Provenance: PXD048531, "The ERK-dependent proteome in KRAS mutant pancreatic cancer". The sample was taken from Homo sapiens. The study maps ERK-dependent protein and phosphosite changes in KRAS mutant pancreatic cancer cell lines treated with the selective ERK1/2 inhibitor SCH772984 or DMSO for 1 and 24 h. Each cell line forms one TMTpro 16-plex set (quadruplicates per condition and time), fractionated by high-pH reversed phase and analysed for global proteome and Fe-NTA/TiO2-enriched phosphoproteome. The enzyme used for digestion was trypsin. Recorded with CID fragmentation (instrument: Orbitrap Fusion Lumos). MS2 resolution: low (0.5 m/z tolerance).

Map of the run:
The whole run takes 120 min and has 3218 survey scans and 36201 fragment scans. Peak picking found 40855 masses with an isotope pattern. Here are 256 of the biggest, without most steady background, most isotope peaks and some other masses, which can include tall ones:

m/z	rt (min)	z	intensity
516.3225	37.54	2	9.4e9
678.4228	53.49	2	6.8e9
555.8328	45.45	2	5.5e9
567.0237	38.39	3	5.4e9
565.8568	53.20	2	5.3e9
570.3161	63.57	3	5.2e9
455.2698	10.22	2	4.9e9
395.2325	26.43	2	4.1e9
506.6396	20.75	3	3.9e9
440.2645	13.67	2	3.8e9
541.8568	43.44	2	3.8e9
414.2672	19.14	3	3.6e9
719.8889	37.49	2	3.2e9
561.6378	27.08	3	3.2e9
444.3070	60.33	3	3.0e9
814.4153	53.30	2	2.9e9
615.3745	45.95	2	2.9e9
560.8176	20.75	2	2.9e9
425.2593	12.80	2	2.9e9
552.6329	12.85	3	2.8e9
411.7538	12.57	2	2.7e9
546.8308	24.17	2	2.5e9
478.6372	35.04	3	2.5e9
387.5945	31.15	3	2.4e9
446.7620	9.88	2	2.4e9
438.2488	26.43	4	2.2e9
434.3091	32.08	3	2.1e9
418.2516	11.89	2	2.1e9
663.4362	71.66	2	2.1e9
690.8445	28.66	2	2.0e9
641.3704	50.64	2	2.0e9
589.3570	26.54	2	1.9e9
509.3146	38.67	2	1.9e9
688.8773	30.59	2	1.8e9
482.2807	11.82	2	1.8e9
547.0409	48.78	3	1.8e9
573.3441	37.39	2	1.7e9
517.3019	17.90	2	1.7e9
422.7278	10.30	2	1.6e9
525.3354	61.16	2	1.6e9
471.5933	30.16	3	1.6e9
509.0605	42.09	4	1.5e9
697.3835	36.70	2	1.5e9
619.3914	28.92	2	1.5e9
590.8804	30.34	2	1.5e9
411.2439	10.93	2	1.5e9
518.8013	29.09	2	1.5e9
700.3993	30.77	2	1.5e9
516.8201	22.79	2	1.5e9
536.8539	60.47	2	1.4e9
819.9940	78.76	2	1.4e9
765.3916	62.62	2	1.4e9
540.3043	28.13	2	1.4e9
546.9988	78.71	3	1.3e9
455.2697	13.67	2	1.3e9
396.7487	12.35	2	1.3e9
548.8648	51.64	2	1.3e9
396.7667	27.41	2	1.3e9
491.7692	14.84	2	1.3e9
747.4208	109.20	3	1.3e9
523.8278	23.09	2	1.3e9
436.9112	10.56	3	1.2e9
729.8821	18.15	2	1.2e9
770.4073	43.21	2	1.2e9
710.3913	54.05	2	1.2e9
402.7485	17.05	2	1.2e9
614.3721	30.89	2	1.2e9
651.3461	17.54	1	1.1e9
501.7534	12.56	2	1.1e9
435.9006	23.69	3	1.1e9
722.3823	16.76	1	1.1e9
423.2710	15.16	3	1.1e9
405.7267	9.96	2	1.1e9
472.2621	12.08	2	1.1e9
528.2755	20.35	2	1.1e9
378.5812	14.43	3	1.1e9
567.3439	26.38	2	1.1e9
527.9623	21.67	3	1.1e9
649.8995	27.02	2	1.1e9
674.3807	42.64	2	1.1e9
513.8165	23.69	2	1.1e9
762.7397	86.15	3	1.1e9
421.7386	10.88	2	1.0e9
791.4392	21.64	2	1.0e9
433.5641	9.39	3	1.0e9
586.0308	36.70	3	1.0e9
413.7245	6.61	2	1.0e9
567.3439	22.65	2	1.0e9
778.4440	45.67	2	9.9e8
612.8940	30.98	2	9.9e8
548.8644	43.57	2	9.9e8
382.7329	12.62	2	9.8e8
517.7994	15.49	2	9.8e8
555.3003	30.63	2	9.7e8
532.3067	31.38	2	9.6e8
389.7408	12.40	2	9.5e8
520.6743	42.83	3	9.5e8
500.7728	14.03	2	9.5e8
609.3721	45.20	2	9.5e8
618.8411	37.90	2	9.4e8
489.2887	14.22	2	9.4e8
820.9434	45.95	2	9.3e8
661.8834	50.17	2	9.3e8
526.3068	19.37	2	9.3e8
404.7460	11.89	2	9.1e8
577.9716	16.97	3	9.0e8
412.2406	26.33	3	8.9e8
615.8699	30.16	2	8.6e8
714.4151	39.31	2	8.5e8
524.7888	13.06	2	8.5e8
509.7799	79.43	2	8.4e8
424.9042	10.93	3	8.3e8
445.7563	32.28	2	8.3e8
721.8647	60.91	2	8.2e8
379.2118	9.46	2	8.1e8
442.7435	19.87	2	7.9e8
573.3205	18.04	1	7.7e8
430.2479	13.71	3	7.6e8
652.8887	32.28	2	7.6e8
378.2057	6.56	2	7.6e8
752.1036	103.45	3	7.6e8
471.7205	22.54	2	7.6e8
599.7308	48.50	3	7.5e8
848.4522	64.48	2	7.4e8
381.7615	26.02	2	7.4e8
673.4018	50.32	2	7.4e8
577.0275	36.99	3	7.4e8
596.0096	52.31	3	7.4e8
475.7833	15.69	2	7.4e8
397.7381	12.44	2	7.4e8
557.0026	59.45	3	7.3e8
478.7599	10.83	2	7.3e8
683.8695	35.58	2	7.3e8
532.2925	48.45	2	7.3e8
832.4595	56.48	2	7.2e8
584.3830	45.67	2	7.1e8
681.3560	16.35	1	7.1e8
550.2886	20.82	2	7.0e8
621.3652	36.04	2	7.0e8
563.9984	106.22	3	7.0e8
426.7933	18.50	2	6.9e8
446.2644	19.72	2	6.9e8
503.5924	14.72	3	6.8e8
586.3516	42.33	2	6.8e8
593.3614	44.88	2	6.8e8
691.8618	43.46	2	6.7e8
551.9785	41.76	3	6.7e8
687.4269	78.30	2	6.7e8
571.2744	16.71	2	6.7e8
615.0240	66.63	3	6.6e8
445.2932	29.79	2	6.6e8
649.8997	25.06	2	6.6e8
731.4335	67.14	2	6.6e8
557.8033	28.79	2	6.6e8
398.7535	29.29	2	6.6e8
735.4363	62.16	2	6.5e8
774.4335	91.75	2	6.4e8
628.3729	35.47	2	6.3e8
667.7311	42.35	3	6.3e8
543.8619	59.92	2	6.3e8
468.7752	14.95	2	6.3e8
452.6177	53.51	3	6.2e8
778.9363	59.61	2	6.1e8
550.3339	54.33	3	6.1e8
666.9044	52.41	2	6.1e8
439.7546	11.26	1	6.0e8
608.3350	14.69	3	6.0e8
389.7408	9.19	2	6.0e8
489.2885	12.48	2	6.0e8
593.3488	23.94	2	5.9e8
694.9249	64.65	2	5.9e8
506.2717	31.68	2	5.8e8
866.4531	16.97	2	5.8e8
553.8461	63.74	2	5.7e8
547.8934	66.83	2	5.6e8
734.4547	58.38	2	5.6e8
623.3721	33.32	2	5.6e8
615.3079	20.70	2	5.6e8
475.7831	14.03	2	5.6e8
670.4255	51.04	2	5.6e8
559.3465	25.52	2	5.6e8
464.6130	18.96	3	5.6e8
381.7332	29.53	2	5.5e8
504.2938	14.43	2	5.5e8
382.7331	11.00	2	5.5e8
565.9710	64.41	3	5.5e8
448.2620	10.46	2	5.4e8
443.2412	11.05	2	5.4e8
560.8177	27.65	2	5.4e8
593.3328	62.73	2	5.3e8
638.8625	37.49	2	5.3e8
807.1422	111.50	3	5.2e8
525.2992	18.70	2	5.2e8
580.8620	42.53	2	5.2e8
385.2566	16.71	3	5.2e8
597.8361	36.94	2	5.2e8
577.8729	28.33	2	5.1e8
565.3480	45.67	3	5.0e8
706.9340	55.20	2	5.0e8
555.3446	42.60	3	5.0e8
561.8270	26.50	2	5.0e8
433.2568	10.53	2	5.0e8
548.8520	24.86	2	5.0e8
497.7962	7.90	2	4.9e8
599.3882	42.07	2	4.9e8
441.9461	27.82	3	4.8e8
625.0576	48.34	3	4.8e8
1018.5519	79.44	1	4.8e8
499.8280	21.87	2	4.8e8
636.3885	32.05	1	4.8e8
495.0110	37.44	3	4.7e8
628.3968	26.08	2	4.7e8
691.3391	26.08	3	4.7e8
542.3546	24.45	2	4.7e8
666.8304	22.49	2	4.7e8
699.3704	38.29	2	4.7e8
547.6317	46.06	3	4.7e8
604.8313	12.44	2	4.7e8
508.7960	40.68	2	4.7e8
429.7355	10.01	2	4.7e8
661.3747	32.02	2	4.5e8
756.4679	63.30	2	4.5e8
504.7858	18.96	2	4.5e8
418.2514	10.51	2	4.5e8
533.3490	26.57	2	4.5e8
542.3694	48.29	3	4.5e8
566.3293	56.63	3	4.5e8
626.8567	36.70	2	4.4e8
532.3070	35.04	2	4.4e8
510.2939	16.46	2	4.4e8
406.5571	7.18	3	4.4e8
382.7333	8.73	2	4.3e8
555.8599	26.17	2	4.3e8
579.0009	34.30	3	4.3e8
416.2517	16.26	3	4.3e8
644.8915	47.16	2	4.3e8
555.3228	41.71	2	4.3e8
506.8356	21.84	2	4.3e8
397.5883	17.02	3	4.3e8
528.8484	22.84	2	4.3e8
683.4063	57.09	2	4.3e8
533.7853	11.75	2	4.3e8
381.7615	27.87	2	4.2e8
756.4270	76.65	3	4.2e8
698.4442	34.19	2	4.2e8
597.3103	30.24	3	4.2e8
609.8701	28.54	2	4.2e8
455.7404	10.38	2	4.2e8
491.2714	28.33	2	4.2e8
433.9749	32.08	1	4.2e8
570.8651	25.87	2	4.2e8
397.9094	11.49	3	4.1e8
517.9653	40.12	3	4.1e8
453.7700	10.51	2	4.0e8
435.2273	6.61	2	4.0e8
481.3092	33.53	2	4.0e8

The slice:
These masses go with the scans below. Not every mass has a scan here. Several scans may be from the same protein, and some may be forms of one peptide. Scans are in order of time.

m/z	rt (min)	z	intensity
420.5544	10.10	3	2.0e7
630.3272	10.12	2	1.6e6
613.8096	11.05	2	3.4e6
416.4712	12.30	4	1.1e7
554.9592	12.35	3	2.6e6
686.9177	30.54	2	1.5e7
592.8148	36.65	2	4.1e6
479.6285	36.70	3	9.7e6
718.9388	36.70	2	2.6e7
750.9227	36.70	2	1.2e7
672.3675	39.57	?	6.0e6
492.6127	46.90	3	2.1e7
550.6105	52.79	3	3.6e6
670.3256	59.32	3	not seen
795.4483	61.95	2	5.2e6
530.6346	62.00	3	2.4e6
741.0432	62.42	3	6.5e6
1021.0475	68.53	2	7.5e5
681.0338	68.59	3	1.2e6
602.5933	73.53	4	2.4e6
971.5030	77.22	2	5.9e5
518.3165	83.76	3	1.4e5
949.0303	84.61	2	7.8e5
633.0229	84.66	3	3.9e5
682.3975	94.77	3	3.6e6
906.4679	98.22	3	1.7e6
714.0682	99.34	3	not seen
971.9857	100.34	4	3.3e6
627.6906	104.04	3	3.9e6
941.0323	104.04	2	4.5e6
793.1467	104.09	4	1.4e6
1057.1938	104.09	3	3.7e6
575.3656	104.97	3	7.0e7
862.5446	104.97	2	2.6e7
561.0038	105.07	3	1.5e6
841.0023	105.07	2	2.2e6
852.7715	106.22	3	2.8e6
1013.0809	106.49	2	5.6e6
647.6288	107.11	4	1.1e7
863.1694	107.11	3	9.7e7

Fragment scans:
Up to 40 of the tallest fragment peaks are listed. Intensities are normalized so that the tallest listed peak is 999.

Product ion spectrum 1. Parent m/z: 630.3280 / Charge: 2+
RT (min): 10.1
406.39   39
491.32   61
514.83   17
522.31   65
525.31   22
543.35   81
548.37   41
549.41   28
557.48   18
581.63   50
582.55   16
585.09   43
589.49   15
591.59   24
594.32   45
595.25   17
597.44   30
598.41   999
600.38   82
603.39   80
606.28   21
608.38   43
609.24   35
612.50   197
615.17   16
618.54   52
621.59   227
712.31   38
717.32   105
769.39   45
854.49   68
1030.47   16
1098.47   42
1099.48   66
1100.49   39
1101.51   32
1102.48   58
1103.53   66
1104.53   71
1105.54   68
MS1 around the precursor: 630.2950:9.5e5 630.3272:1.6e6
What each peak is:
- y4, 491.32
- y6 +PE, 717.32
- y7 +H, 854.49
- b1 +[TMTpro]-T, 406.39
- b2 +H, 543.35
- b4 +PE, 769.39
- y5-NH3, 603.39
- b2-H2O, 525.31
- a3, 612.50
- p-H2O(2+), 621.59
Putative peptide: [TMTpro]-THPEVC[Carbamidomethyl]GR - 0.95

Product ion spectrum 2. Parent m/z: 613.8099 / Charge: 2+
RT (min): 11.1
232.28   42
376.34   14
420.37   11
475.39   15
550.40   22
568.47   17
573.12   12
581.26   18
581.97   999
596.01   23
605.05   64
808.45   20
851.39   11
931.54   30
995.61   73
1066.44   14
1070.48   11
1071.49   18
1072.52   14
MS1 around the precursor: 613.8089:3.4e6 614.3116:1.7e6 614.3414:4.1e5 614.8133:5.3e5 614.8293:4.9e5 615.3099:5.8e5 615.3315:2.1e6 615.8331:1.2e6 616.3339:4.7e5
What each peak is:
- y2 +GR, 232.28
- b1 +[TMTpro]-A, 376.34
- b2 +V, 475.39
- b7, 995.61
- p-H2O(2+), 605.05
Putative peptide: [TMTpro]-AVGM[Oxidation]SNDGR - 0.90

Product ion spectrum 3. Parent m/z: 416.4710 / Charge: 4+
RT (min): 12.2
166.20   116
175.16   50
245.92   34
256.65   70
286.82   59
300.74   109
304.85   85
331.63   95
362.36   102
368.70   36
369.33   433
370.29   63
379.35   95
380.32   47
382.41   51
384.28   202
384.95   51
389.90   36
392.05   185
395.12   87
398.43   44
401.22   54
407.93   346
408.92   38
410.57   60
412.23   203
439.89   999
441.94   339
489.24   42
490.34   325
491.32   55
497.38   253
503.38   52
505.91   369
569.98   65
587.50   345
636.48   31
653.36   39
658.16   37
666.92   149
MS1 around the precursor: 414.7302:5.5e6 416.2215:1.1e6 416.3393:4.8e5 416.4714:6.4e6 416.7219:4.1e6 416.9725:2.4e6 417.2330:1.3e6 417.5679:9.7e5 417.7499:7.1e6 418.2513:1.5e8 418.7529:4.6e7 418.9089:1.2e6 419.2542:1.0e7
What each peak is:
- y1 +R, 175.16
- y2(2+) +R, 166.20
- y6(2+), 384.28
- y7(2+) +D, 441.94
- y8(2+) +Q, 505.91
- y9(2+) +Y, 587.50
- y9(3+), 392.05
- b1 +[TMTpro]-G, 362.36
- b2 +Q, 490.34
- b3 +Y, 653.36
- b9(2+), 666.92
- b3-NH3, 636.48
- b5-H2O(2+), 439.89
- p-H2O(4+), 412.23
- b2 M+1, 491.32
Putative peptide: [TMTpro]-GQYQDHAIDRR - 0.99

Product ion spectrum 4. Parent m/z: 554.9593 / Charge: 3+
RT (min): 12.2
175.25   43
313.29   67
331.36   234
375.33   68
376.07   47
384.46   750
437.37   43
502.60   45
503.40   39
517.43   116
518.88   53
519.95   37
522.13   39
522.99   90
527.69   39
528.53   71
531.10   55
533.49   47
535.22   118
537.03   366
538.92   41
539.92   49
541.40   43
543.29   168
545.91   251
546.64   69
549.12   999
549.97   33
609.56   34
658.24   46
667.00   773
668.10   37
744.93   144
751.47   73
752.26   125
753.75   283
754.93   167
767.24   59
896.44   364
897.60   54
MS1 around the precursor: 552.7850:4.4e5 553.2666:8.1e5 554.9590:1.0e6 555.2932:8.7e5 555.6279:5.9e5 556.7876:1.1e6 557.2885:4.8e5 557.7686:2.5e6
Same neutral mass as scan 3, at another charge and at about the same time. Recurring here: that scan's b9(2+), y1 and y6(2+).
What each peak is:
- y1 +R, 175.25
- y2 +R, 331.36
- y6, 767.24
- y6(2+), 384.46
- b5, 896.44
- b6(2+) +H, 517.43
- b8(2+) +AI, 609.56
- b9(2+) +D, 667.00
- b10(2+) +R, 744.93
- y2-H2O, 313.29
- y4-H2O, 541.40
- p-H2O(3+), 549.12
- b5 M+1, 897.60
Putative peptide: [TMTpro]-GQYQDHAIDRR - 0.95

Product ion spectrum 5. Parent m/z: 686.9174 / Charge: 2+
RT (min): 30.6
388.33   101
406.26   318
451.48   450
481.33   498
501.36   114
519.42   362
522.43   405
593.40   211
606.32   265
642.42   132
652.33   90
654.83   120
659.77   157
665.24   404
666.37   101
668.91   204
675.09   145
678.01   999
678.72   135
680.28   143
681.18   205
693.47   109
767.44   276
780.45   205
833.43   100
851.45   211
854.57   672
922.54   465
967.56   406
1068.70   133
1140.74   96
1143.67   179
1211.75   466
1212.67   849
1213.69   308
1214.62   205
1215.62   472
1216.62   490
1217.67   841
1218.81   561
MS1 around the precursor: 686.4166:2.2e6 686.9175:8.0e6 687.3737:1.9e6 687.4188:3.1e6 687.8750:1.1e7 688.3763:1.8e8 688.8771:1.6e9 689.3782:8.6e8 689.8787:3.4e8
What each peak is:
- y1 +K[TMTpro], 451.48
- y2 +A, 522.43
- y3 +A, 593.40
- y5 +SS, 767.44
- y6 +S, 854.57
- y7 +I, 967.56
- b1 +[TMTpro]-T, 406.26
- b2 +I, 519.42
- b3 +S, 606.32
- b4 +S, 693.47
- b5 +S, 780.45
- b6 +A, 851.45
- b7 +A, 922.54
- b2-H2O, 501.36
- b6-H2O, 833.43
- p-H2O(2+), 678.01
Putative peptide: [TMTpro]-TISSSAAK[TMTpro] - 0.99

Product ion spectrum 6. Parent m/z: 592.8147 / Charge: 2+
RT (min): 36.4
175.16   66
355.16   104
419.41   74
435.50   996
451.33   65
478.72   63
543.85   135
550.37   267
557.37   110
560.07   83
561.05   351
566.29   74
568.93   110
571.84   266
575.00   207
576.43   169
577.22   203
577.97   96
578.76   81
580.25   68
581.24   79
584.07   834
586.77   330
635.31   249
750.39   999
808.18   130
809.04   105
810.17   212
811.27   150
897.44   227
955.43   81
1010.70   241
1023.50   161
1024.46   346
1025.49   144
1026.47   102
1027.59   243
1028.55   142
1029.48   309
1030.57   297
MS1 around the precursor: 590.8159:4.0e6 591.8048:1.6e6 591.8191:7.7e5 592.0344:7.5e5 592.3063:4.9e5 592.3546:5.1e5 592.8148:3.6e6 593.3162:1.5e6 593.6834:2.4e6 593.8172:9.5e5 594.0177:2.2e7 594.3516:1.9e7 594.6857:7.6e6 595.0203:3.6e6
What each peak is:
- y1 +R, 175.16
- y3 +FI, 435.50
- y4 +D, 550.37
- b1 +[TMTpro]-N, 419.41
- b3 +SE, 635.31
- b4 +D, 750.39
- b5 +F, 897.44
- b6 +I, 1010.70
- p-H2O(2+), 584.07
Putative peptide: [TMTpro]-NSEDFIR - 0.95

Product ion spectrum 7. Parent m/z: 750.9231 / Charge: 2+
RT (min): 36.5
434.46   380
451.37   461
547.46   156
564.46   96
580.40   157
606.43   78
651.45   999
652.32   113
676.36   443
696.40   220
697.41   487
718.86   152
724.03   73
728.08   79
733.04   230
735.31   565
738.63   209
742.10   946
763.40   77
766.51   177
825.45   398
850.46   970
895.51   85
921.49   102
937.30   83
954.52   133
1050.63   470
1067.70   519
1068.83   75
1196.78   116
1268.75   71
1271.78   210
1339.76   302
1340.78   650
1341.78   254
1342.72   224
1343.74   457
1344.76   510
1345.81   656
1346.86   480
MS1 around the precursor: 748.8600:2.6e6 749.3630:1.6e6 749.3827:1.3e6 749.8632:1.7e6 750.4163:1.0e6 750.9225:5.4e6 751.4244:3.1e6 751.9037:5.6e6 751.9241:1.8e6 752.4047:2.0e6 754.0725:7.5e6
What each peak is:
- y1 +K[TMTpro], 451.37
- y2 +E, 580.40
- y3 +A, 651.45
- y4 +S, 738.63
- y5 +S, 825.45
- y6 +E, 954.52
- y7 +L, 1067.70
- b1 +[TMTpro]-E, 434.46
- b2 +L, 547.46
- b3 +E, 676.36
- b4 +S, 763.40
- b5 +S, 850.46
- b6 +A, 921.49
- b7 +E, 1050.63
- p-H2O(2+), 742.10
- y3 M+1, 652.32
- y7 M+1, 1068.83
Putative peptide: [TMTpro]-ELESSAEK[TMTpro] - 0.99

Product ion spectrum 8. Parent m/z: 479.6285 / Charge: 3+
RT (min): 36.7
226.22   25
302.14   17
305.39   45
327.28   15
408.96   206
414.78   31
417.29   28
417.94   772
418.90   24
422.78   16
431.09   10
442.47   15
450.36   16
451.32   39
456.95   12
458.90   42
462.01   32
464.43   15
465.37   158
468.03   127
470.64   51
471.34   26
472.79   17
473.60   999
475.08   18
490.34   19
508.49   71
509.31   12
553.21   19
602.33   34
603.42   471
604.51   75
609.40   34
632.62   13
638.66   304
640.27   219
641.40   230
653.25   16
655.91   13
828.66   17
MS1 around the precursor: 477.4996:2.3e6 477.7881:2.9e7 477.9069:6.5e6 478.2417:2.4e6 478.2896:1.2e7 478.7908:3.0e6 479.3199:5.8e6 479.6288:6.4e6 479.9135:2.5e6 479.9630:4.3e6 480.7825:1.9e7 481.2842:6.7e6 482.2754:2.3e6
What each peak is:
- y1 +K[TMTpro], 451.32
- y1(2+), 226.22
- y2 +G, 508.49
- y3 +T, 609.40
- y3(2+), 305.39
- y5(2+) +PQ, 417.94
- b3 +[TMTpro]-NAI, 603.42
- b5(2+) +PQ, 414.78
- y5-H2O(2+), 408.96
- b6(2+) or y6-H2O(2+), 465.37
- p-H2O(3+), 473.60
- y2 M+1, 509.31
- b3 M+1, 604.51
Putative peptide: [TMTpro]-NAIPQTGK[TMTpro] - 0.99

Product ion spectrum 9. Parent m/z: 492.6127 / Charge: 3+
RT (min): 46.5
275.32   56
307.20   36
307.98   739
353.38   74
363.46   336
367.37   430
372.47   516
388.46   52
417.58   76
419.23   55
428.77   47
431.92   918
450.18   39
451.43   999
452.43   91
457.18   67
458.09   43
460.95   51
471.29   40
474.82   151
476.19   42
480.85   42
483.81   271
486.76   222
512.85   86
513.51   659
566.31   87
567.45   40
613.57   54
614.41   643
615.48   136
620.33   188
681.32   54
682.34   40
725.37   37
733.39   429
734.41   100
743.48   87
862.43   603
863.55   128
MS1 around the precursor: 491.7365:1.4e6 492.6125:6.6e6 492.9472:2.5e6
What each peak is:
- y1 +K[TMTpro], 451.43
- y2 +Y, 614.41
- y2(2+), 307.98
- y3 +E, 743.48
- y3(2+), 372.47
- y4(2+) +I, 428.77
- y5(2+) +G, 457.18
- b3 +[TMTpro]-EEG, 620.33
- b4 +I, 733.39
- b4(2+), 367.37
- b5 +E, 862.43
- b5(2+), 431.92
- b6(2+) +Y, 513.51
- y3-H2O, 725.37
- y6-H2O(2+), 512.85
- p-H2O(3+), 486.76
- y1 M+1, 452.43
- y2 M+1, 615.48
- b4 M+1, 734.41
- b5 M+1, 863.55
Putative peptide: [TMTpro]-EEGIEYK[TMTpro] - 0.98

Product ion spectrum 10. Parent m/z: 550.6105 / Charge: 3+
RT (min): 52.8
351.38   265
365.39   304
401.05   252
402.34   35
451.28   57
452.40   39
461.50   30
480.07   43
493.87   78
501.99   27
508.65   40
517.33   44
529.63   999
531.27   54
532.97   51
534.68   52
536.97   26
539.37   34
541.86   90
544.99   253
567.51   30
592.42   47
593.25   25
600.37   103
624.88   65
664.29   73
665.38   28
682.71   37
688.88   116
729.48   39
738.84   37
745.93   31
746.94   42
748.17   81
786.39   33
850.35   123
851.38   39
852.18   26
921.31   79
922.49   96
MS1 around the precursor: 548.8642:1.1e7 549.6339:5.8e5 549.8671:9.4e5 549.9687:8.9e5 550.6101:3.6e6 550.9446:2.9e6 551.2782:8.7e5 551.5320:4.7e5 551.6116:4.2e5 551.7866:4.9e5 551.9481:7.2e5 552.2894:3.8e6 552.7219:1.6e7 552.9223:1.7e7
What each peak is:
- y3 +NIR, 402.34
- y4 +D, 517.33
- y5 +M[Oxidation], 664.29
- y6 +W, 850.35
- y7 +A, 921.31
- y8(2+) +H, 529.63
- b2 +[TMTpro]-TW, 592.42
- b3(2+) +H, 365.39
- b4(2+) +A, 401.05
- b5(2+) +W, 493.87
- b6(2+) +M[Oxidation], 567.51
- b7(2+) +D, 624.88
- p-H2O(3+), 544.99
- y5 M+1, 665.38
- y6 M+1, 851.38
Putative peptide: [TMTpro]-TWHAWM[Oxidation]DNIR - 0.99

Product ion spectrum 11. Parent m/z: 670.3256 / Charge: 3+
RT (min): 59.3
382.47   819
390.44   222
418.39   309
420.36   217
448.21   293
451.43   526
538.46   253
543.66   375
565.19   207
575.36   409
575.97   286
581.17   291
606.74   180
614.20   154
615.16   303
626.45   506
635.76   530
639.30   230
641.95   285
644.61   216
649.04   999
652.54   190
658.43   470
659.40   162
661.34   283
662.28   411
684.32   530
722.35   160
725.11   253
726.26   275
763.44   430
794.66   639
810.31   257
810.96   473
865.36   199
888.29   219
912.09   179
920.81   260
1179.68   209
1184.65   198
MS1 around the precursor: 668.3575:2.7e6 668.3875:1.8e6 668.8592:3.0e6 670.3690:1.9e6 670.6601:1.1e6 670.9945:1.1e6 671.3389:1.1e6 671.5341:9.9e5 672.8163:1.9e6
What each peak is:
- y1 +K[TMTpro], 451.43
- y2 +S, 538.46
- y4 +PQ, 763.44
- y4(2+), 382.47
- y8(2+), 575.36
- y9(2+) +Q, 639.30
- y11(2+) +SS, 726.26
- y13(2+) +PA, 810.31
- b3 +[Acetyl]-MES, 390.44
- b12-H2O(2+), 615.16
Putative peptide: [Acetyl]-MESPASSQPASMPQSK[TMTpro] - 0.99

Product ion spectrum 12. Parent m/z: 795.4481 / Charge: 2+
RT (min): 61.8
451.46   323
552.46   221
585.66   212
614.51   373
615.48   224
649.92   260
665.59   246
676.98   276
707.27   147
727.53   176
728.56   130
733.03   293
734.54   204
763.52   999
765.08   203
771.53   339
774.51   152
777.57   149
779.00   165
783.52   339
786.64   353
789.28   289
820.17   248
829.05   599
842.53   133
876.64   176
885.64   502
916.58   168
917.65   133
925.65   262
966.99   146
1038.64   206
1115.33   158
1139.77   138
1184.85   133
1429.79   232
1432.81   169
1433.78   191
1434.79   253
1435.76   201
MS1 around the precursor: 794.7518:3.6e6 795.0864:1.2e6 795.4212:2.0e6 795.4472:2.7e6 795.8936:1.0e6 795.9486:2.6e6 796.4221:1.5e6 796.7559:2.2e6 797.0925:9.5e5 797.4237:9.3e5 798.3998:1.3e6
What each peak is:
- y1 +K[TMTpro], 451.46
- y2 +T, 552.46
- y3 +L, 665.59
- y5 +EM, 925.65
- y7 +QM, 1184.85
- b6, 1038.64
- b7 +T, 1139.77
- b4-NH3, 777.57
- p-H2O(2+), 786.64
Putative peptide: [TMTpro]-TQMEMLTK[TMTpro] - 0.98

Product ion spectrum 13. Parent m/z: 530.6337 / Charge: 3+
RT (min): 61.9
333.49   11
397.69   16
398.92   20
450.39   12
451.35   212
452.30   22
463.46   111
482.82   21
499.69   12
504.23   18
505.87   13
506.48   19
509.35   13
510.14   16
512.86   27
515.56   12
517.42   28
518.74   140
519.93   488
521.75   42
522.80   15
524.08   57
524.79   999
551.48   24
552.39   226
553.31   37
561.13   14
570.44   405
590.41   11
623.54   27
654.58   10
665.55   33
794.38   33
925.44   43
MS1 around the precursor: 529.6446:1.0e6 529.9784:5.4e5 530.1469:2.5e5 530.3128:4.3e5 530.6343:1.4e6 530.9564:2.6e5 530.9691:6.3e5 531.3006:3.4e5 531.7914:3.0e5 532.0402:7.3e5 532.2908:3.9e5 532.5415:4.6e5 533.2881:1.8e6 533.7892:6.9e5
What each peak is:
- y1 +K[TMTpro], 451.35
- y2 +T, 552.39
- y4(2+) +ML, 398.92
- b4, 794.38
- b6(2+) +ML, 519.93
- b7(2+) +T, 570.44
- b2-NH3, 517.42
- y5(2+) or b5(2+), 463.46
- p-H2O(3+), 524.79
- y1 M+1, 452.30
- y2 M+1, 553.31
Putative peptide: [TMTpro]-TQMEMLTK[TMTpro] - 0.99

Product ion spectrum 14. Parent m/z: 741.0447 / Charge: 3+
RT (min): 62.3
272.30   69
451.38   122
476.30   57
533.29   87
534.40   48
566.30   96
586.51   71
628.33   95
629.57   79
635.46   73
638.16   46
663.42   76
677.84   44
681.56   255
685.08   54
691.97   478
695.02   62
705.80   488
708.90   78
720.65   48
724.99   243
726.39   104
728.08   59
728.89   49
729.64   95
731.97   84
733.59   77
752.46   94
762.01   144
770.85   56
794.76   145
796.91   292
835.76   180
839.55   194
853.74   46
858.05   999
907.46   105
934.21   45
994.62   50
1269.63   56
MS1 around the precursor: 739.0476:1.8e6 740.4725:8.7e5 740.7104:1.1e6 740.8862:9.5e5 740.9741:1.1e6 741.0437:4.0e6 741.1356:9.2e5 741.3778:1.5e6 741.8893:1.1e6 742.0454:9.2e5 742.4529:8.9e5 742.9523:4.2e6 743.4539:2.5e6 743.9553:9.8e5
What each peak is:
- y1 +K[TMTpro], 451.38
- y2 +D, 566.30
- y3 +D, 681.56
- y4 +A, 752.46
- y5 +S, 839.55
- b6, 907.46
- b7 +S, 994.62
- b9 +C[Carbamidomethyl]D, 1269.63
- b9(2+), 635.46
- b10(2+) +I, 691.97
- b12(2+) +SA, 770.85
- y3-H2O, 663.42
- b11-H2O(2+), 726.39
- b12-H2O(2+), 762.01
- y10-H2O(2+) or y10-NH3(2+), 705.80
Putative peptide: [TMTpro]-ESSSVLSC[Carbamidomethyl]DISADDK[TMTpro] - 0.99

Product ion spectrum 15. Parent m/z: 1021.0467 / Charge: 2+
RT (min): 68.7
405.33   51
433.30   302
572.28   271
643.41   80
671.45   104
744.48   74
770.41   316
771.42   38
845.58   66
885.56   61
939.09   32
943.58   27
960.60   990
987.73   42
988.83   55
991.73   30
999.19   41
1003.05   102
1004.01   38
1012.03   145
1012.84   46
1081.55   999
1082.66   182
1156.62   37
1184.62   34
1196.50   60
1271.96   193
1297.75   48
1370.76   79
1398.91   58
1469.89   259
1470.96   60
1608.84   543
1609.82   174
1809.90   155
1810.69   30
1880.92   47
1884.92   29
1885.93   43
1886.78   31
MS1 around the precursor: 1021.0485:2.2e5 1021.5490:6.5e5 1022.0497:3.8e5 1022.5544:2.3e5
What each peak is:
- y5, 572.28
- y6 +V, 671.45
- y7 +V, 770.41
- y8 +D, 885.56
- y10 +PV, 1081.55
- y11 +D, 1196.50
- y12 +T, 1297.75
- y13 +T, 1398.91
- y15 +PL, 1608.84
- b1 +[TMTpro]-Q, 433.30
- b3 +PL, 643.41
- b4 +T, 744.48
- b5 +T, 845.58
- b6 +D, 960.60
- b8 +PV, 1156.62
- b10 +DV, 1370.76
- b11 +V, 1469.89
- b14 +PQD, 1809.90
- b6-NH3, 943.58
- a1, 405.33
- p-H2O(2+), 1012.03
- y7 M+1, 771.42
- y10 M+1, 1082.66
- b11 M+1, 1470.96
- y15 M+1, 1609.82
Putative peptide: [TMTpro]-QPLTTDPVDVVPQDGR - 0.99

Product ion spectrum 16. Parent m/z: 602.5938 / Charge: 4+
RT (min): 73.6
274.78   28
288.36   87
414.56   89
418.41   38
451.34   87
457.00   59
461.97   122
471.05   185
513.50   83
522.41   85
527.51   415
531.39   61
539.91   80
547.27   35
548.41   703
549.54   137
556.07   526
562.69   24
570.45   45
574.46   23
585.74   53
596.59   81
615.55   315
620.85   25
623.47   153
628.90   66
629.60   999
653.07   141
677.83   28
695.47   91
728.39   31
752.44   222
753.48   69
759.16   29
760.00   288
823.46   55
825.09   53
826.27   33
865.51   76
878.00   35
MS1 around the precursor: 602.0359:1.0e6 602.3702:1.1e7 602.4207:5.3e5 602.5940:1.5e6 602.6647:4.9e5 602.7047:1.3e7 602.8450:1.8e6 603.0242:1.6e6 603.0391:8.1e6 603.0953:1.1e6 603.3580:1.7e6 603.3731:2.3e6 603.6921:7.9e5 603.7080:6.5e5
What each peak is: no ion series assigned
Putative peptide: no peptide assigned

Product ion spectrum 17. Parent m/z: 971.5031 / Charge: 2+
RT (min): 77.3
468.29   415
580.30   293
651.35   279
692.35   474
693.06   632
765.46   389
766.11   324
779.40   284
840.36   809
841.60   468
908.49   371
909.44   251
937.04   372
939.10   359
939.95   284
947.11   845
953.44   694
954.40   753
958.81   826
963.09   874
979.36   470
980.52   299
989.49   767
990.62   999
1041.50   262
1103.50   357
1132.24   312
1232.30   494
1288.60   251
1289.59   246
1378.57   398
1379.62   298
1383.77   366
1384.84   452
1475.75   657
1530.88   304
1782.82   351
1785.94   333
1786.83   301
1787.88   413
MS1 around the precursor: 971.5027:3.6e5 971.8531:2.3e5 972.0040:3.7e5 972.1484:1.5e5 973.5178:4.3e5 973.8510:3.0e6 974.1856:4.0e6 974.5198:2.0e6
What each peak is:
- y6, 692.35
- y7 +S, 779.40
- y9 +PI, 989.49
- y12 +GEI, 1288.60
- b1 +[TMTpro]-Y, 468.29
- b4 +WGE, 840.36
- b5 +I, 953.44
- y12 M+1, 1289.59
Putative peptide: [TMTpro]-YWGEIPISSSQTNR - 0.90

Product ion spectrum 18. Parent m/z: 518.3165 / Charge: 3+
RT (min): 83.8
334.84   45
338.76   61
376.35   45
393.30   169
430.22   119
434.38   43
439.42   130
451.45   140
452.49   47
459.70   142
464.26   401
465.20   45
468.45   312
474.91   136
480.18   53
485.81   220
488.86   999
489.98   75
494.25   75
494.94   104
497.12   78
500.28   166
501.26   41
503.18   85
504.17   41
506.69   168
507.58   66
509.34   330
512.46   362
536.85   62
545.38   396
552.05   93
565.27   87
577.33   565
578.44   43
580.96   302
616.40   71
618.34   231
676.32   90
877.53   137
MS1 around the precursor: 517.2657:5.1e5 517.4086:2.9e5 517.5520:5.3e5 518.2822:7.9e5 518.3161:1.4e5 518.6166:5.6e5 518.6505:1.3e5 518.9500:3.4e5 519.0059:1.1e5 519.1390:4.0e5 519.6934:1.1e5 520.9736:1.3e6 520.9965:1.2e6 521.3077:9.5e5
What each peak is:
- y5, 877.53
- y5(2+), 439.42
- y6(2+) +Q, 503.18
- b3 +[TMTpro]-WGQ, 676.32
- b5(2+) +LE, 459.70
- b7(2+) +AL, 552.05
- y3-NH3, 618.34
- y5-H2O(2+), 430.22
- y6-H2O(2+), 494.25
- p-H2O(3+), 512.46
Putative peptide: [TMTpro]-WGQLEALK[TMTpro] - 0.90

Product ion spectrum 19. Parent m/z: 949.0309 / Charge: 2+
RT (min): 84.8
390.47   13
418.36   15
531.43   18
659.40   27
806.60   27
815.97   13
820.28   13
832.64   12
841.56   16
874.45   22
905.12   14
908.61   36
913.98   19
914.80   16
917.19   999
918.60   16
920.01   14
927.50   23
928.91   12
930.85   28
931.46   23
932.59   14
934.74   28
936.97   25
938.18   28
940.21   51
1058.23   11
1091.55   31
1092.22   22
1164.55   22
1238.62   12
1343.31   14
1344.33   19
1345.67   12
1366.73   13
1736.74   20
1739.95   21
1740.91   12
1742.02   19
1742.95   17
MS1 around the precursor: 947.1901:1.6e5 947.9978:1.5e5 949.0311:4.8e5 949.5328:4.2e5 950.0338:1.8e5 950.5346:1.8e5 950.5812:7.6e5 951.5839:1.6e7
What each peak is:
- y10, 1091.55
- b3 +[TMTpro]-LLQ, 659.40
- b4 +M[Oxidation], 806.60
- p-H2O(2+), 940.21
Putative peptide: [TMTpro]-LLQM[Oxidation]PSVVNYSGLR - 0.90

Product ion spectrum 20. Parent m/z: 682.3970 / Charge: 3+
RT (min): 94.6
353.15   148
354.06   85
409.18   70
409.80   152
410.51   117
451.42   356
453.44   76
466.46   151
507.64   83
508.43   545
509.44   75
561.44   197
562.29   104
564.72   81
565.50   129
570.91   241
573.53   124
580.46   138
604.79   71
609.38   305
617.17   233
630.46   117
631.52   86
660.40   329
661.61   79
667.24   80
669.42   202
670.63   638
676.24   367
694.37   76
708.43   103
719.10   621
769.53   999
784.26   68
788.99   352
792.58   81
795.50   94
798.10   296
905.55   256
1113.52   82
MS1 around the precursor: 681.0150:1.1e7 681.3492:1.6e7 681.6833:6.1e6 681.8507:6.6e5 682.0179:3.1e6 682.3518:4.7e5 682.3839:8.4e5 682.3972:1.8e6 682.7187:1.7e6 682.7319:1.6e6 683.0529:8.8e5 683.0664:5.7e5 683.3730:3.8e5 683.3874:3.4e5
What each peak is:
- y1 +K[TMTpro], 451.42
- y2 +G, 508.43
- y3 +T, 609.38
- y4 +V, 708.43
- y10(2+), 676.24
- b8(2+), 604.79
- b9(2+) +E, 669.42
- b10(2+) +V, 719.10
- b11(2+) +T, 769.53
- b12(2+) +G, 798.10
- b9-H2O(2+), 660.40
- b12-H2O(2+), 788.99
- y2 M+1, 509.44
Putative peptide: [TMTpro]-LYNVVVDTEVTGK[TMTpro] - 0.90

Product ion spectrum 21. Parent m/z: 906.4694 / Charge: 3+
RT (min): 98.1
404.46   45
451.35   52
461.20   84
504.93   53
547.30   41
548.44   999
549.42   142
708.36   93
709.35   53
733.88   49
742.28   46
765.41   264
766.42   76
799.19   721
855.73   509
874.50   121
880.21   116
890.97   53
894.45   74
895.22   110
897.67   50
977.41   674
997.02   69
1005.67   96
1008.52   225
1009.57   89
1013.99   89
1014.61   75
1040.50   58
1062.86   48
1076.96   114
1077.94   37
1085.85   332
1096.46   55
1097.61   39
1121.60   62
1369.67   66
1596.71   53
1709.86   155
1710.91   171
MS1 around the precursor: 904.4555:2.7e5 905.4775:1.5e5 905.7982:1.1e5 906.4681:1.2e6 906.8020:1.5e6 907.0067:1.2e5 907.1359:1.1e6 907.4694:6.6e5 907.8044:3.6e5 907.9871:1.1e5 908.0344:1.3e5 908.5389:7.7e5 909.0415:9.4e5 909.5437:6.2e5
What each peak is:
- y1 +K[TMTpro], 451.35
- y2 +P, 548.44
- y3 +C[Carbamidomethyl], 708.36
- y4 +G, 765.41
- y5 +E, 894.45
- y6 +N, 1008.52
- y6(2+), 504.93
- y7 +I, 1121.60
- b1 +[TMTpro]-V, 404.46
- b7, 1096.46
- b9 +C[Carbamidomethyl]L, 1369.67
- b10(2+) +N, 742.28
- b11 +L, 1596.71
- b11(2+), 799.19
- b12 +I, 1709.86
- b12(2+), 855.73
- b14(2+) +NE, 977.41
- b15(2+) +G, 1005.67
- b16(2+) +C[Carbamidomethyl], 1085.85
- b16-H2O(2+) or b16-NH3(2+), 1076.96
- y2 M+1, 549.42
- y3 M+1, 709.35
- y4 M+1, 766.42
- y6 M+1, 1009.57
- b7 M+1, 1097.61
- b12 M+1, 1710.91
Putative peptide: [TMTpro]-VNNTFSEC[Carbamidomethyl]LNLINEGC[Carbamidomethyl]PK[TMTpro] - 0.99

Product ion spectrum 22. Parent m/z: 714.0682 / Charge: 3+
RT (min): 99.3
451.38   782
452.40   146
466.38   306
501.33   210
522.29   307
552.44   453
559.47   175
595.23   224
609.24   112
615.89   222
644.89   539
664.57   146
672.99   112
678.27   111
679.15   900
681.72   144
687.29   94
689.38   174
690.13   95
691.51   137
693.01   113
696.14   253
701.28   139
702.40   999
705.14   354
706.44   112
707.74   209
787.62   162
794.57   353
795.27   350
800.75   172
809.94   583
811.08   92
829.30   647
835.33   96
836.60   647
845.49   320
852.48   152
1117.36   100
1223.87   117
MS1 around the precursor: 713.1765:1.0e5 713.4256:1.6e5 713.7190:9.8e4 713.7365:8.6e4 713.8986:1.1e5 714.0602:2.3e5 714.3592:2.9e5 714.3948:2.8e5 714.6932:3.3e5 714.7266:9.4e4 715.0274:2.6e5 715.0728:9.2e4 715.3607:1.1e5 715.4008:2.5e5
What each peak is:
- y1 +K[TMTpro], 451.38
- y2 +A, 522.29
- y3 +S, 609.24
- y5 +EN, 852.48
- b7(2+), 501.33
- b9(2+) +MG, 595.23
- b10(2+) +V, 644.89
- b13(2+) +ENS, 809.94
- b14(2+) +A, 845.49
- y4-NH3, 706.44
- b14-H2O(2+), 836.60
- y1 M+1, 452.40
Putative peptide: [TMTpro]-DAANILVMGVENSAK[TMTpro] - 0.90

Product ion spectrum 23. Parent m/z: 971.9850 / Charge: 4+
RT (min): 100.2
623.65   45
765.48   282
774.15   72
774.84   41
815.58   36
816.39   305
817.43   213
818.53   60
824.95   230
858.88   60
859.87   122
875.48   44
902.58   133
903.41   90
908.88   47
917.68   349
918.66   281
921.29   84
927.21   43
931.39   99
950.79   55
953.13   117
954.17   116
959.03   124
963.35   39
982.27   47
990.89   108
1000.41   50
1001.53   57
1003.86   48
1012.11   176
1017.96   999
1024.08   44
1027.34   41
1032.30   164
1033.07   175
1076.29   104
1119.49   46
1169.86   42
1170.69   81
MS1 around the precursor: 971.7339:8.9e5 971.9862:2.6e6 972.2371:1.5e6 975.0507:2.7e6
What each peak is:
- y8, 816.39
- y20(2+), 953.13
- y22(2+) +GT, 1032.30
- y25(2+) +TSS, 1169.86
- b5, 875.48
- y10-NH3, 1001.53
- y19(2+) or y9, 917.68
Putative peptide: [TMTpro]-EINDVAGEIDSVTSSGTAPSTTVSTAATTPGSAIDTR at M+1 - 0.85

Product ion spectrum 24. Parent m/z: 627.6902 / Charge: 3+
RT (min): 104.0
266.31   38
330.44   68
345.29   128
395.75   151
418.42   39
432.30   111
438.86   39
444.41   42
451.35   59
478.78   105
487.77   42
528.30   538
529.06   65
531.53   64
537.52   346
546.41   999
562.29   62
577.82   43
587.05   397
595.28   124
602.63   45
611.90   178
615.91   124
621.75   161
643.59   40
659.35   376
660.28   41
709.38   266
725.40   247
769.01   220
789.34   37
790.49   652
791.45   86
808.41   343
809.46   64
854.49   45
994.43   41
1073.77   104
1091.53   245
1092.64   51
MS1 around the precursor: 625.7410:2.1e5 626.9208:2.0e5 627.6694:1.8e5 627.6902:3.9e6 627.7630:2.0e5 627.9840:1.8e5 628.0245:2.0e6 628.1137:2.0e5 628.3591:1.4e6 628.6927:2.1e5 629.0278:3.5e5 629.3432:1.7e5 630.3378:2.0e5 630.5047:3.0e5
Compared with scan 19, this peptide measures about 16.00 Da lighter. Shared peaks include that scan's b3 and y10. Shifted by that mass: scan 19's b4 to 790.49.
What each peak is:
- y3 +GLR, 345.29
- y4 +S, 432.30
- y5 +Y, 595.28
- y6 +N, 709.38
- y7 +V, 808.41
- y9 +SV, 994.43
- y10 +P, 1091.53
- y10(2+), 546.41
- y11(2+) +M, 611.90
- b1 +[TMTpro]-L, 418.42
- b2 +L, 531.53
- b3 +Q, 659.35
- b4 +M, 790.49
- b7 +PSV, 1073.77
- b7(2+), 537.52
- b8(2+) +V, 587.05
- b10(2+) +NY, 725.40
- b11(2+) +S, 769.01
- b7-H2O(2+), 528.30
- b8-H2O(2+), 577.82
- y7-H2O(2+) or b4(2+), 395.75
- p-H2O(3+), 621.75
- b3 M+1, 660.28
- b4 M+1, 791.45
- y7 M+1, 809.46
- y10 M+1, 1092.64
Putative peptide: [TMTpro]-LLQMPSVVNYSGLR - 0.99

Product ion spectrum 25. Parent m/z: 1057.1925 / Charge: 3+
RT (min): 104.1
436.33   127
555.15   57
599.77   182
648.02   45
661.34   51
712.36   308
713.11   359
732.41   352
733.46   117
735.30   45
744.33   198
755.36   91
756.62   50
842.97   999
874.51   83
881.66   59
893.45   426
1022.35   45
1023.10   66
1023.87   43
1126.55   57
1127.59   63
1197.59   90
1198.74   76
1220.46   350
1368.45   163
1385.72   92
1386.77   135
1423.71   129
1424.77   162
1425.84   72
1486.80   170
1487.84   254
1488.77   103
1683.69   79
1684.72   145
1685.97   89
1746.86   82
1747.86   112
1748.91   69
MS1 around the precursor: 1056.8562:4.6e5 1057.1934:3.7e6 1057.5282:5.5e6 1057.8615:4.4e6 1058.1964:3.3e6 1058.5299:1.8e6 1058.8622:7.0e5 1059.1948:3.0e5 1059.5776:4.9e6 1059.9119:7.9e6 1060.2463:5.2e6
What each peak is:
- y7, 1197.59
- y7(2+), 599.77
- y9 +PE, 1423.71
- y9(2+), 712.36
- y11 +PY, 1683.69
- y14(2+) +C[Carbamidomethyl]VT, 1022.35
- b1 +[TMTpro]-M, 436.33
- b3 +PQ, 661.34
- b4 +A, 732.41
- b8, 1126.55
- b10 +C[Carbamidomethyl]V, 1385.72
- b11 +T, 1486.80
- b11(2+), 744.33
- b13 +PY, 1746.86
- b4 M+1, 733.46
- y7 M+1, 1198.74
Putative peptide: [TMTpro]-MPQAPPSLC[Carbamidomethyl]VTPYPEPSEC[Carbamidomethyl]SWK[TMTpro] - 0.90

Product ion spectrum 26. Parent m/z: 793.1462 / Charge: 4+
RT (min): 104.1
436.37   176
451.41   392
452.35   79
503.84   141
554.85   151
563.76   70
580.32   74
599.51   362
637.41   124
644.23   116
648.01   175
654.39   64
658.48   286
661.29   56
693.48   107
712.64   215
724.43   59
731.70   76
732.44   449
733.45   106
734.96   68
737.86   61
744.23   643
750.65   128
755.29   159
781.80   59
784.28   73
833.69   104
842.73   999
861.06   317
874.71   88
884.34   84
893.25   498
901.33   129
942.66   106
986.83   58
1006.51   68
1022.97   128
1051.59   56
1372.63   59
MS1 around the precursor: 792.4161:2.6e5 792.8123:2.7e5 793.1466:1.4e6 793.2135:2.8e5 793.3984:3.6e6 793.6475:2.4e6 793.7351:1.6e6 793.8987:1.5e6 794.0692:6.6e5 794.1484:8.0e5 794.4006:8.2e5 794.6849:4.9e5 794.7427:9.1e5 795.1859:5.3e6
The same neutral mass as scan 25, at another charge and at about the same time. Shared peaks include scan 25's b1, b3, b4, b11(2+), y7(2+) and y9(2+).
What each peak is:
- y1 +K[TMTpro], 451.41
- y2 +W, 637.41
- y3 +S, 724.43
- y4 +C[Carbamidomethyl], 884.34
- y7(2+) +PSE, 599.51
- y9(2+) +PE, 712.64
- y11(2+) +PY, 842.73
- y12(2+) +T, 893.25
- y13(2+) +V, 942.66
- y14(2+) +C[Carbamidomethyl], 1022.97
- b1 +[TMTpro]-M, 436.37
- b3 +PQ, 661.29
- b4 +A, 732.44
- b10(2+), 693.48
- b11(2+) +T, 744.23
- y11-H2O(2+), 833.69
- b11-H2O(2+), 734.96
- b3-NH3 or b9(2+), 644.23
- y1 M+1, 452.35
- b4 M+1, 733.45
Putative peptide: [TMTpro]-MPQAPPSLC[Carbamidomethyl]VTPYPEPSEC[Carbamidomethyl]SWK[TMTpro] - 0.99

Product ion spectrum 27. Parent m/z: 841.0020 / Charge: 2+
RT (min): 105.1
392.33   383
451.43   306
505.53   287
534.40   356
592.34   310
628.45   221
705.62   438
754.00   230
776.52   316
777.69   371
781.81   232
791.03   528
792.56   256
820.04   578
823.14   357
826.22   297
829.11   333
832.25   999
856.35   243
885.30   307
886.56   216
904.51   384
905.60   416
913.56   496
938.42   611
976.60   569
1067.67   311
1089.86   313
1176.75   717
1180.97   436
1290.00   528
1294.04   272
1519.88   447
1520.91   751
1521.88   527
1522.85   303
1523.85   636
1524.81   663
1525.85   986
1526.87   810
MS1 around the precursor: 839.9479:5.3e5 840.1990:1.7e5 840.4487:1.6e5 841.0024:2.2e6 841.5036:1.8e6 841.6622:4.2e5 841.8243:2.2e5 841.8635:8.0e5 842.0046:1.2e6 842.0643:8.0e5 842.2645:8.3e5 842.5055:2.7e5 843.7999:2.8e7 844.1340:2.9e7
What each peak is:
- y6, 777.69
- y7 +Q, 905.60
- y8 +A, 976.60
- y9 +L, 1089.86
- y10 +S, 1176.75
- y11 +I, 1290.00
- b1 +[TMTpro]-S, 392.33
- b2 +I, 505.53
- b3 +S, 592.34
- b4 +L, 705.62
- b5 +A, 776.52
- b6 +Q, 904.51
- b7 +Y, 1067.67
- b9 +LI, 1294.04
- b6-H2O, 886.56
- p-H2O(2+), 832.25
Putative peptide: [TMTpro]-SISLAQYLINVR - 0.99

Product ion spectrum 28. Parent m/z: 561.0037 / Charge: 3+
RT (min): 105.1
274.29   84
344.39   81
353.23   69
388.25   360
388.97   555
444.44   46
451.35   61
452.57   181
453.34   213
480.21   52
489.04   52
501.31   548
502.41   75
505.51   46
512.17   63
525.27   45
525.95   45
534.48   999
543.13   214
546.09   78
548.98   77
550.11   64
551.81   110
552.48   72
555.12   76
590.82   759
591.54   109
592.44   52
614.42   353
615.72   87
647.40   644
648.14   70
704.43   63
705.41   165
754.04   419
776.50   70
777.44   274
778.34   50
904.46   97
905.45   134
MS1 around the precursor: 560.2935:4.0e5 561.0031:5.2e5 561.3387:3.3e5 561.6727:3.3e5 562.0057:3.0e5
Same neutral mass as scan 27, at another charge and at about the same time. Shared peaks include scan 27's b4, b5, b6, y6 and y7.
What each peak is:
- y2 +VR, 274.29
- y3 +N, 388.25
- y4 +I, 501.31
- y5 +L, 614.42
- y6 +Y, 777.44
- y7 +Q, 905.45
- y8(2+) +A, 489.04
- b4, 705.41
- b5 +A, 776.50
- b6 +Q, 904.46
- b7(2+) +Y, 534.48
- b8(2+) +L, 590.82
- b9(2+) +I, 647.40
- b10(2+) +N, 704.43
- b11(2+) +V, 754.04
- b7-H2O(2+), 525.27
- y6(2+) or b5(2+), 388.97
- y4 M+1, 502.41
- y6 M+1, 778.34
Putative peptide: [TMTpro]-SISLAQYLINVR - 0.99

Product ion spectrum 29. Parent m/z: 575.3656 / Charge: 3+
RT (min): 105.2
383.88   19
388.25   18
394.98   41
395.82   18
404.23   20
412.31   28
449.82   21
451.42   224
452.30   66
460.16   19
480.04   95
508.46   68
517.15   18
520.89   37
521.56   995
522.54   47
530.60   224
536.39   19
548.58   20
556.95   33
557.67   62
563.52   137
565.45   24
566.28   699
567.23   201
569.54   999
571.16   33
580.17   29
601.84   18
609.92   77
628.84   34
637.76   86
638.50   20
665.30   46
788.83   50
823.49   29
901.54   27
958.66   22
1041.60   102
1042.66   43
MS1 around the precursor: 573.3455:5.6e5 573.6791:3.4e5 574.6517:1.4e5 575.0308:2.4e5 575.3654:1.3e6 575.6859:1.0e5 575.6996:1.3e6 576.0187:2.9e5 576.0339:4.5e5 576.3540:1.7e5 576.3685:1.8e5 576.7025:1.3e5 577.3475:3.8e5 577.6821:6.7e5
What each peak is:
- y2 +DK[TMTpro], 566.28
- y3 +V, 665.30
- y5 +GT, 823.49
- y5(2+), 412.31
- b5(2+), 394.98
- b6 +L, 901.54
- b7 +G, 958.66
- b7(2+), 480.04
- b8(2+) +T, 530.60
- b9(2+) +V, 580.17
- b10(2+) +D, 637.76
- b8-H2O, 1041.60
- b8-H2O(2+), 521.56
- y1 or b6(2+), 451.42
- p-H2O(3+), 569.54
- y2 M+1, 567.23
- b8-H2O M+1, 1042.66
Putative peptide: [TMTpro]-VIGTLLGTVDK[TMTpro] - 0.99

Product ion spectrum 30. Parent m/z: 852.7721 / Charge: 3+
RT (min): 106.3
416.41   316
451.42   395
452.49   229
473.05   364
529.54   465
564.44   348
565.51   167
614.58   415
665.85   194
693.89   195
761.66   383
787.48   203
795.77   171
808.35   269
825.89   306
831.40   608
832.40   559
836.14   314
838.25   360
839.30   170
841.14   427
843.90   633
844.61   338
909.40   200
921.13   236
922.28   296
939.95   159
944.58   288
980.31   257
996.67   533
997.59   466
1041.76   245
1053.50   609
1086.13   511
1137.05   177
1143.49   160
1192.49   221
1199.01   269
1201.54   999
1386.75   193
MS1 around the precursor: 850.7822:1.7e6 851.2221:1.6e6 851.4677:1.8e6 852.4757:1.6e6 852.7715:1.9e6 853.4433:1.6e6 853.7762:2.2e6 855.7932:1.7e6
What each peak is:
- y7, 808.35
- y8 +T, 909.40
- y9 +A, 980.31
- y10 +Y, 1143.49
- y12 +GW, 1386.75
- y12(2+), 693.89
- b5, 831.40
- b6 +L, 944.58
- b17(2+), 1086.13
- b18(2+) +T, 1137.05
- b19(2+) +E, 1201.54
Putative peptide: [TMTpro]-VSPNELILGWYATGHDITEH - 0.99

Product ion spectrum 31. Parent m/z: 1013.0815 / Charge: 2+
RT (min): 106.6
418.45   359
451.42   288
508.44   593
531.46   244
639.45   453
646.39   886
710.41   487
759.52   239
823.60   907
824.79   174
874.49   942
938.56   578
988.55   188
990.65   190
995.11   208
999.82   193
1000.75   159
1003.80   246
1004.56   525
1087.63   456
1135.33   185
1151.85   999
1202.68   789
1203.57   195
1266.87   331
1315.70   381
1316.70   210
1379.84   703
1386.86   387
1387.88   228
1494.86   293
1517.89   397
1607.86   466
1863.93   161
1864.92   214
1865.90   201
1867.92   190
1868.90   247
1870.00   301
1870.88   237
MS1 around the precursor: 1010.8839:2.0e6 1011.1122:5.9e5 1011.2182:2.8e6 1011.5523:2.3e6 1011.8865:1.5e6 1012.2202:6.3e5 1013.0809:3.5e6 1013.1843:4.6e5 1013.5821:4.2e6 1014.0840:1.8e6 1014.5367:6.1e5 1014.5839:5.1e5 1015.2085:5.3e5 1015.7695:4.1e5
What each peak is:
- y1 +K[TMTpro], 451.42
- y2 +G, 508.44
- y3 +M, 639.45
- y4 +A, 710.41
- y5 +L, 823.60
- y6 +D, 938.56
- y8 +NV, 1151.85
- y9 +D, 1266.87
- y10 +I, 1379.84
- y11 +D, 1494.86
- y12 +L, 1607.86
- b1 +[TMTpro]-I, 418.45
- b2 +L, 531.46
- b3 +D, 646.39
- b4 +I, 759.52
- b5 +D, 874.49
- b6 +N, 988.55
- b7 +V, 1087.63
- b8 +D, 1202.68
- b9 +L, 1315.70
- b10 +A, 1386.86
- b11 +M, 1517.89
- p-H2O(2+), 1004.56
- y5 M+1, 824.79
- b8 M+1, 1203.57
- b9 M+1, 1316.70
- b10 M+1, 1387.88
Putative peptide: [TMTpro]-ILDIDNVDLAMGK[TMTpro] - 0.99

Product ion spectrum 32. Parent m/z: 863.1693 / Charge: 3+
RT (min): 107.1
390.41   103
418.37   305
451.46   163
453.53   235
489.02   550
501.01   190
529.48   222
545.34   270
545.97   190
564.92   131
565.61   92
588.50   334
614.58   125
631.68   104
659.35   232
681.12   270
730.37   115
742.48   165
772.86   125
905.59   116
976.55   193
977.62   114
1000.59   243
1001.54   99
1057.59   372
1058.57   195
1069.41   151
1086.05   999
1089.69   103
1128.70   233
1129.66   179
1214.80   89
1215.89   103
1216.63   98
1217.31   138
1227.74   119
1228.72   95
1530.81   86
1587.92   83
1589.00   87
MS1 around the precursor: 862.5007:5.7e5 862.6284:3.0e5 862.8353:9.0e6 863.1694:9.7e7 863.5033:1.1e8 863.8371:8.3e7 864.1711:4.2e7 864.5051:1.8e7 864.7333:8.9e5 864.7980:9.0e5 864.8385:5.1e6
What each peak is:
- y1 +K[TMTpro], 451.46
- y2 +H, 588.50
- y3 +A, 659.35
- y6 +PML, 1000.59
- y6(2+), 501.01
- y7 +G, 1057.59
- y7(2+), 529.48
- y8 +A, 1128.70
- y8(2+), 564.92
- y9 +V, 1227.74
- y9(2+), 614.58
- y18(2+), 1086.05
- b1 +[TMTpro]-I, 418.37
- b4 +PNI, 742.48
- b5 +Y, 905.59
- b5(2+), 453.53
- b6 +A, 976.55
- b6(2+), 489.02
- b7 +I, 1089.69
- b7(2+), 545.34
- b9(2+) +GD, 631.68
- b10(2+) +V, 681.12
- b11(2+) +V, 730.37
- b12 +A, 1530.81
- b13 +G, 1587.92
- b18(2+), 1069.41
- a1, 390.41
- b6 M+1, 977.62
- y6 M+1, 1001.54
- y7 M+1, 1058.57
- y9 M+1, 1228.72
- b13 M+1, 1589.00
Putative peptide: [TMTpro]-IPNIYAIGDVVAGPMLAHK[TMTpro] - 0.99

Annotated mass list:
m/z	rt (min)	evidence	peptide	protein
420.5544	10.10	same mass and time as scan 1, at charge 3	[TMTpro]-THPEVC[Carbamidomethyl]GR	TRAFD1
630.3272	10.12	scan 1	[TMTpro]-THPEVC[Carbamidomethyl]GR	TRAFD1
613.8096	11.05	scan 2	[TMTpro]-AVGM[Oxidation]SNDGR	WNK1
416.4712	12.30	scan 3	[TMTpro]-GQYQDHAIDRR	SAFB2
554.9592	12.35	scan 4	[TMTpro]-GQYQDHAIDRR	SAFB2
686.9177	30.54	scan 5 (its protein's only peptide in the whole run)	[TMTpro]-TISSSAAK[TMTpro]	GATB (rests on one peptide)
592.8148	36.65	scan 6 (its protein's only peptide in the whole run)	[TMTpro]-NSEDFIR	TBCK (rests on one peptide)
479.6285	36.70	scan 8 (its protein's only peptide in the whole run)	[TMTpro]-NAIPQTGK[TMTpro]	NFYB (rests on one peptide)
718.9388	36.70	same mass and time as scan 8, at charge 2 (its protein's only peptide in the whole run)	[TMTpro]-NAIPQTGK[TMTpro]	NFYB (rests on one peptide)
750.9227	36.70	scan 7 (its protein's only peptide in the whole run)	[TMTpro]-ELESSAEK[TMTpro]	AMOTL2 (rests on one peptide)
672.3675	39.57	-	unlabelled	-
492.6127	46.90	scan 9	[TMTpro]-EEGIEYK[TMTpro]	DLD
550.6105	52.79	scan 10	[TMTpro]-TWHAWM[Oxidation]DNIR	VARS1
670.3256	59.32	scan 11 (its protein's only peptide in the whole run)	[Acetyl]-MESPASSQPASMPQSK[TMTpro]	MAP2K3 (rests on one peptide)
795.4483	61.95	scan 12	[TMTpro]-TQMEMLTK[TMTpro]	RAD50
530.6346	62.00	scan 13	[TMTpro]-TQMEMLTK[TMTpro]	RAD50
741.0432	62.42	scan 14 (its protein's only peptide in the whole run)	[TMTpro]-ESSSVLSC[Carbamidomethyl]DISADDK[TMTpro]	TLE3 (rests on one peptide)
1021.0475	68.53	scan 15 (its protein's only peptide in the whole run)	[TMTpro]-QPLTTDPVDVVPQDGR	ZMYND8 (rests on one peptide)
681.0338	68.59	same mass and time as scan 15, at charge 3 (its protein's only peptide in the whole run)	[TMTpro]-QPLTTDPVDVVPQDGR	ZMYND8 (rests on one peptide)
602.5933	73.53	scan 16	unlabelled	-
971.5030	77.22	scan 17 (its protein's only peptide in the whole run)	[TMTpro]-YWGEIPISSSQTNR	SUPT7L (rests on one peptide)
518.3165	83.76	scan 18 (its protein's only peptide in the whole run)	[TMTpro]-WGQLEALK[TMTpro]	SPTBN5 (rests on one peptide)
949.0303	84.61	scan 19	[TMTpro]-LLQM[Oxidation]PSVVNYSGLR	INF2
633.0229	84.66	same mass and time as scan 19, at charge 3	[TMTpro]-LLQM[Oxidation]PSVVNYSGLR	INF2
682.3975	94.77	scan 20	[TMTpro]-LYNVVVDTEVTGK[TMTpro]	SMC2
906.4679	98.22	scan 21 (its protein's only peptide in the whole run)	[TMTpro]-VNNTFSEC[Carbamidomethyl]LNLINEGC[Carbamidomethyl]PK[TMTpro]	CKAP2 (rests on one peptide)
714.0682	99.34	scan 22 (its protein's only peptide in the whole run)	[TMTpro]-DAANILVMGVENSAK[TMTpro]	RMND1 (rests on one peptide)
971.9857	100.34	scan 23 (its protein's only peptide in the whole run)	[TMTpro]-EINDVAGEIDSVTSSGTAPSTTVSTAATTPGSAIDTR at M+1	CEP170 (rests on one peptide)
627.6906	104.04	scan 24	[TMTpro]-LLQMPSVVNYSGLR	INF2
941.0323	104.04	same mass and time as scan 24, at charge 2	[TMTpro]-LLQMPSVVNYSGLR	INF2
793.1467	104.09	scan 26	[TMTpro]-MPQAPPSLC[Carbamidomethyl]VTPYPEPSEC[Carbamidomethyl]SWK[TMTpro]	VARS1
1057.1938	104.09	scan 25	[TMTpro]-MPQAPPSLC[Carbamidomethyl]VTPYPEPSEC[Carbamidomethyl]SWK[TMTpro]	VARS1
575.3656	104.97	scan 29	[TMTpro]-VIGTLLGTVDK[TMTpro]	EIF3F
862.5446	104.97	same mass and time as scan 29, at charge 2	[TMTpro]-VIGTLLGTVDK[TMTpro]	EIF3F
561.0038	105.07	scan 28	[TMTpro]-SISLAQYLINVR	PCBP2
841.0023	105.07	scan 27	[TMTpro]-SISLAQYLINVR	PCBP2
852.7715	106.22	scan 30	[TMTpro]-VSPNELILGWYATGHDITEH	EIF3F
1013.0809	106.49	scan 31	[TMTpro]-ILDIDNVDLAMGK[TMTpro]	TIMM44
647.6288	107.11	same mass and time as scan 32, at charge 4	[TMTpro]-IPNIYAIGDVVAGPMLAHK[TMTpro]	DLD
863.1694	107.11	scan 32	[TMTpro]-IPNIYAIGDVVAGPMLAHK[TMTpro]	DLD

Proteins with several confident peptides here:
- Scans 9 and 32: 2 peptides of Dihydrolipoyl dehydrogenase, mitochondrial (DLD, P09622). These scans cover residues 347-365 and 411-417 of its 509 residues.
- Scans 10, 25 and 26: 2 peptides of Valine--tRNA ligase (VARS1, P26640). These scans cover residues 708-717 and 1079-1100 of its 1264 residues.
- Scans 29 and 30: 2 peptides of Eukaryotic translation initiation factor 3 subunit F (EIF3F, O00303). These scans cover residues 116-126 and 163-182 of its 357 residues.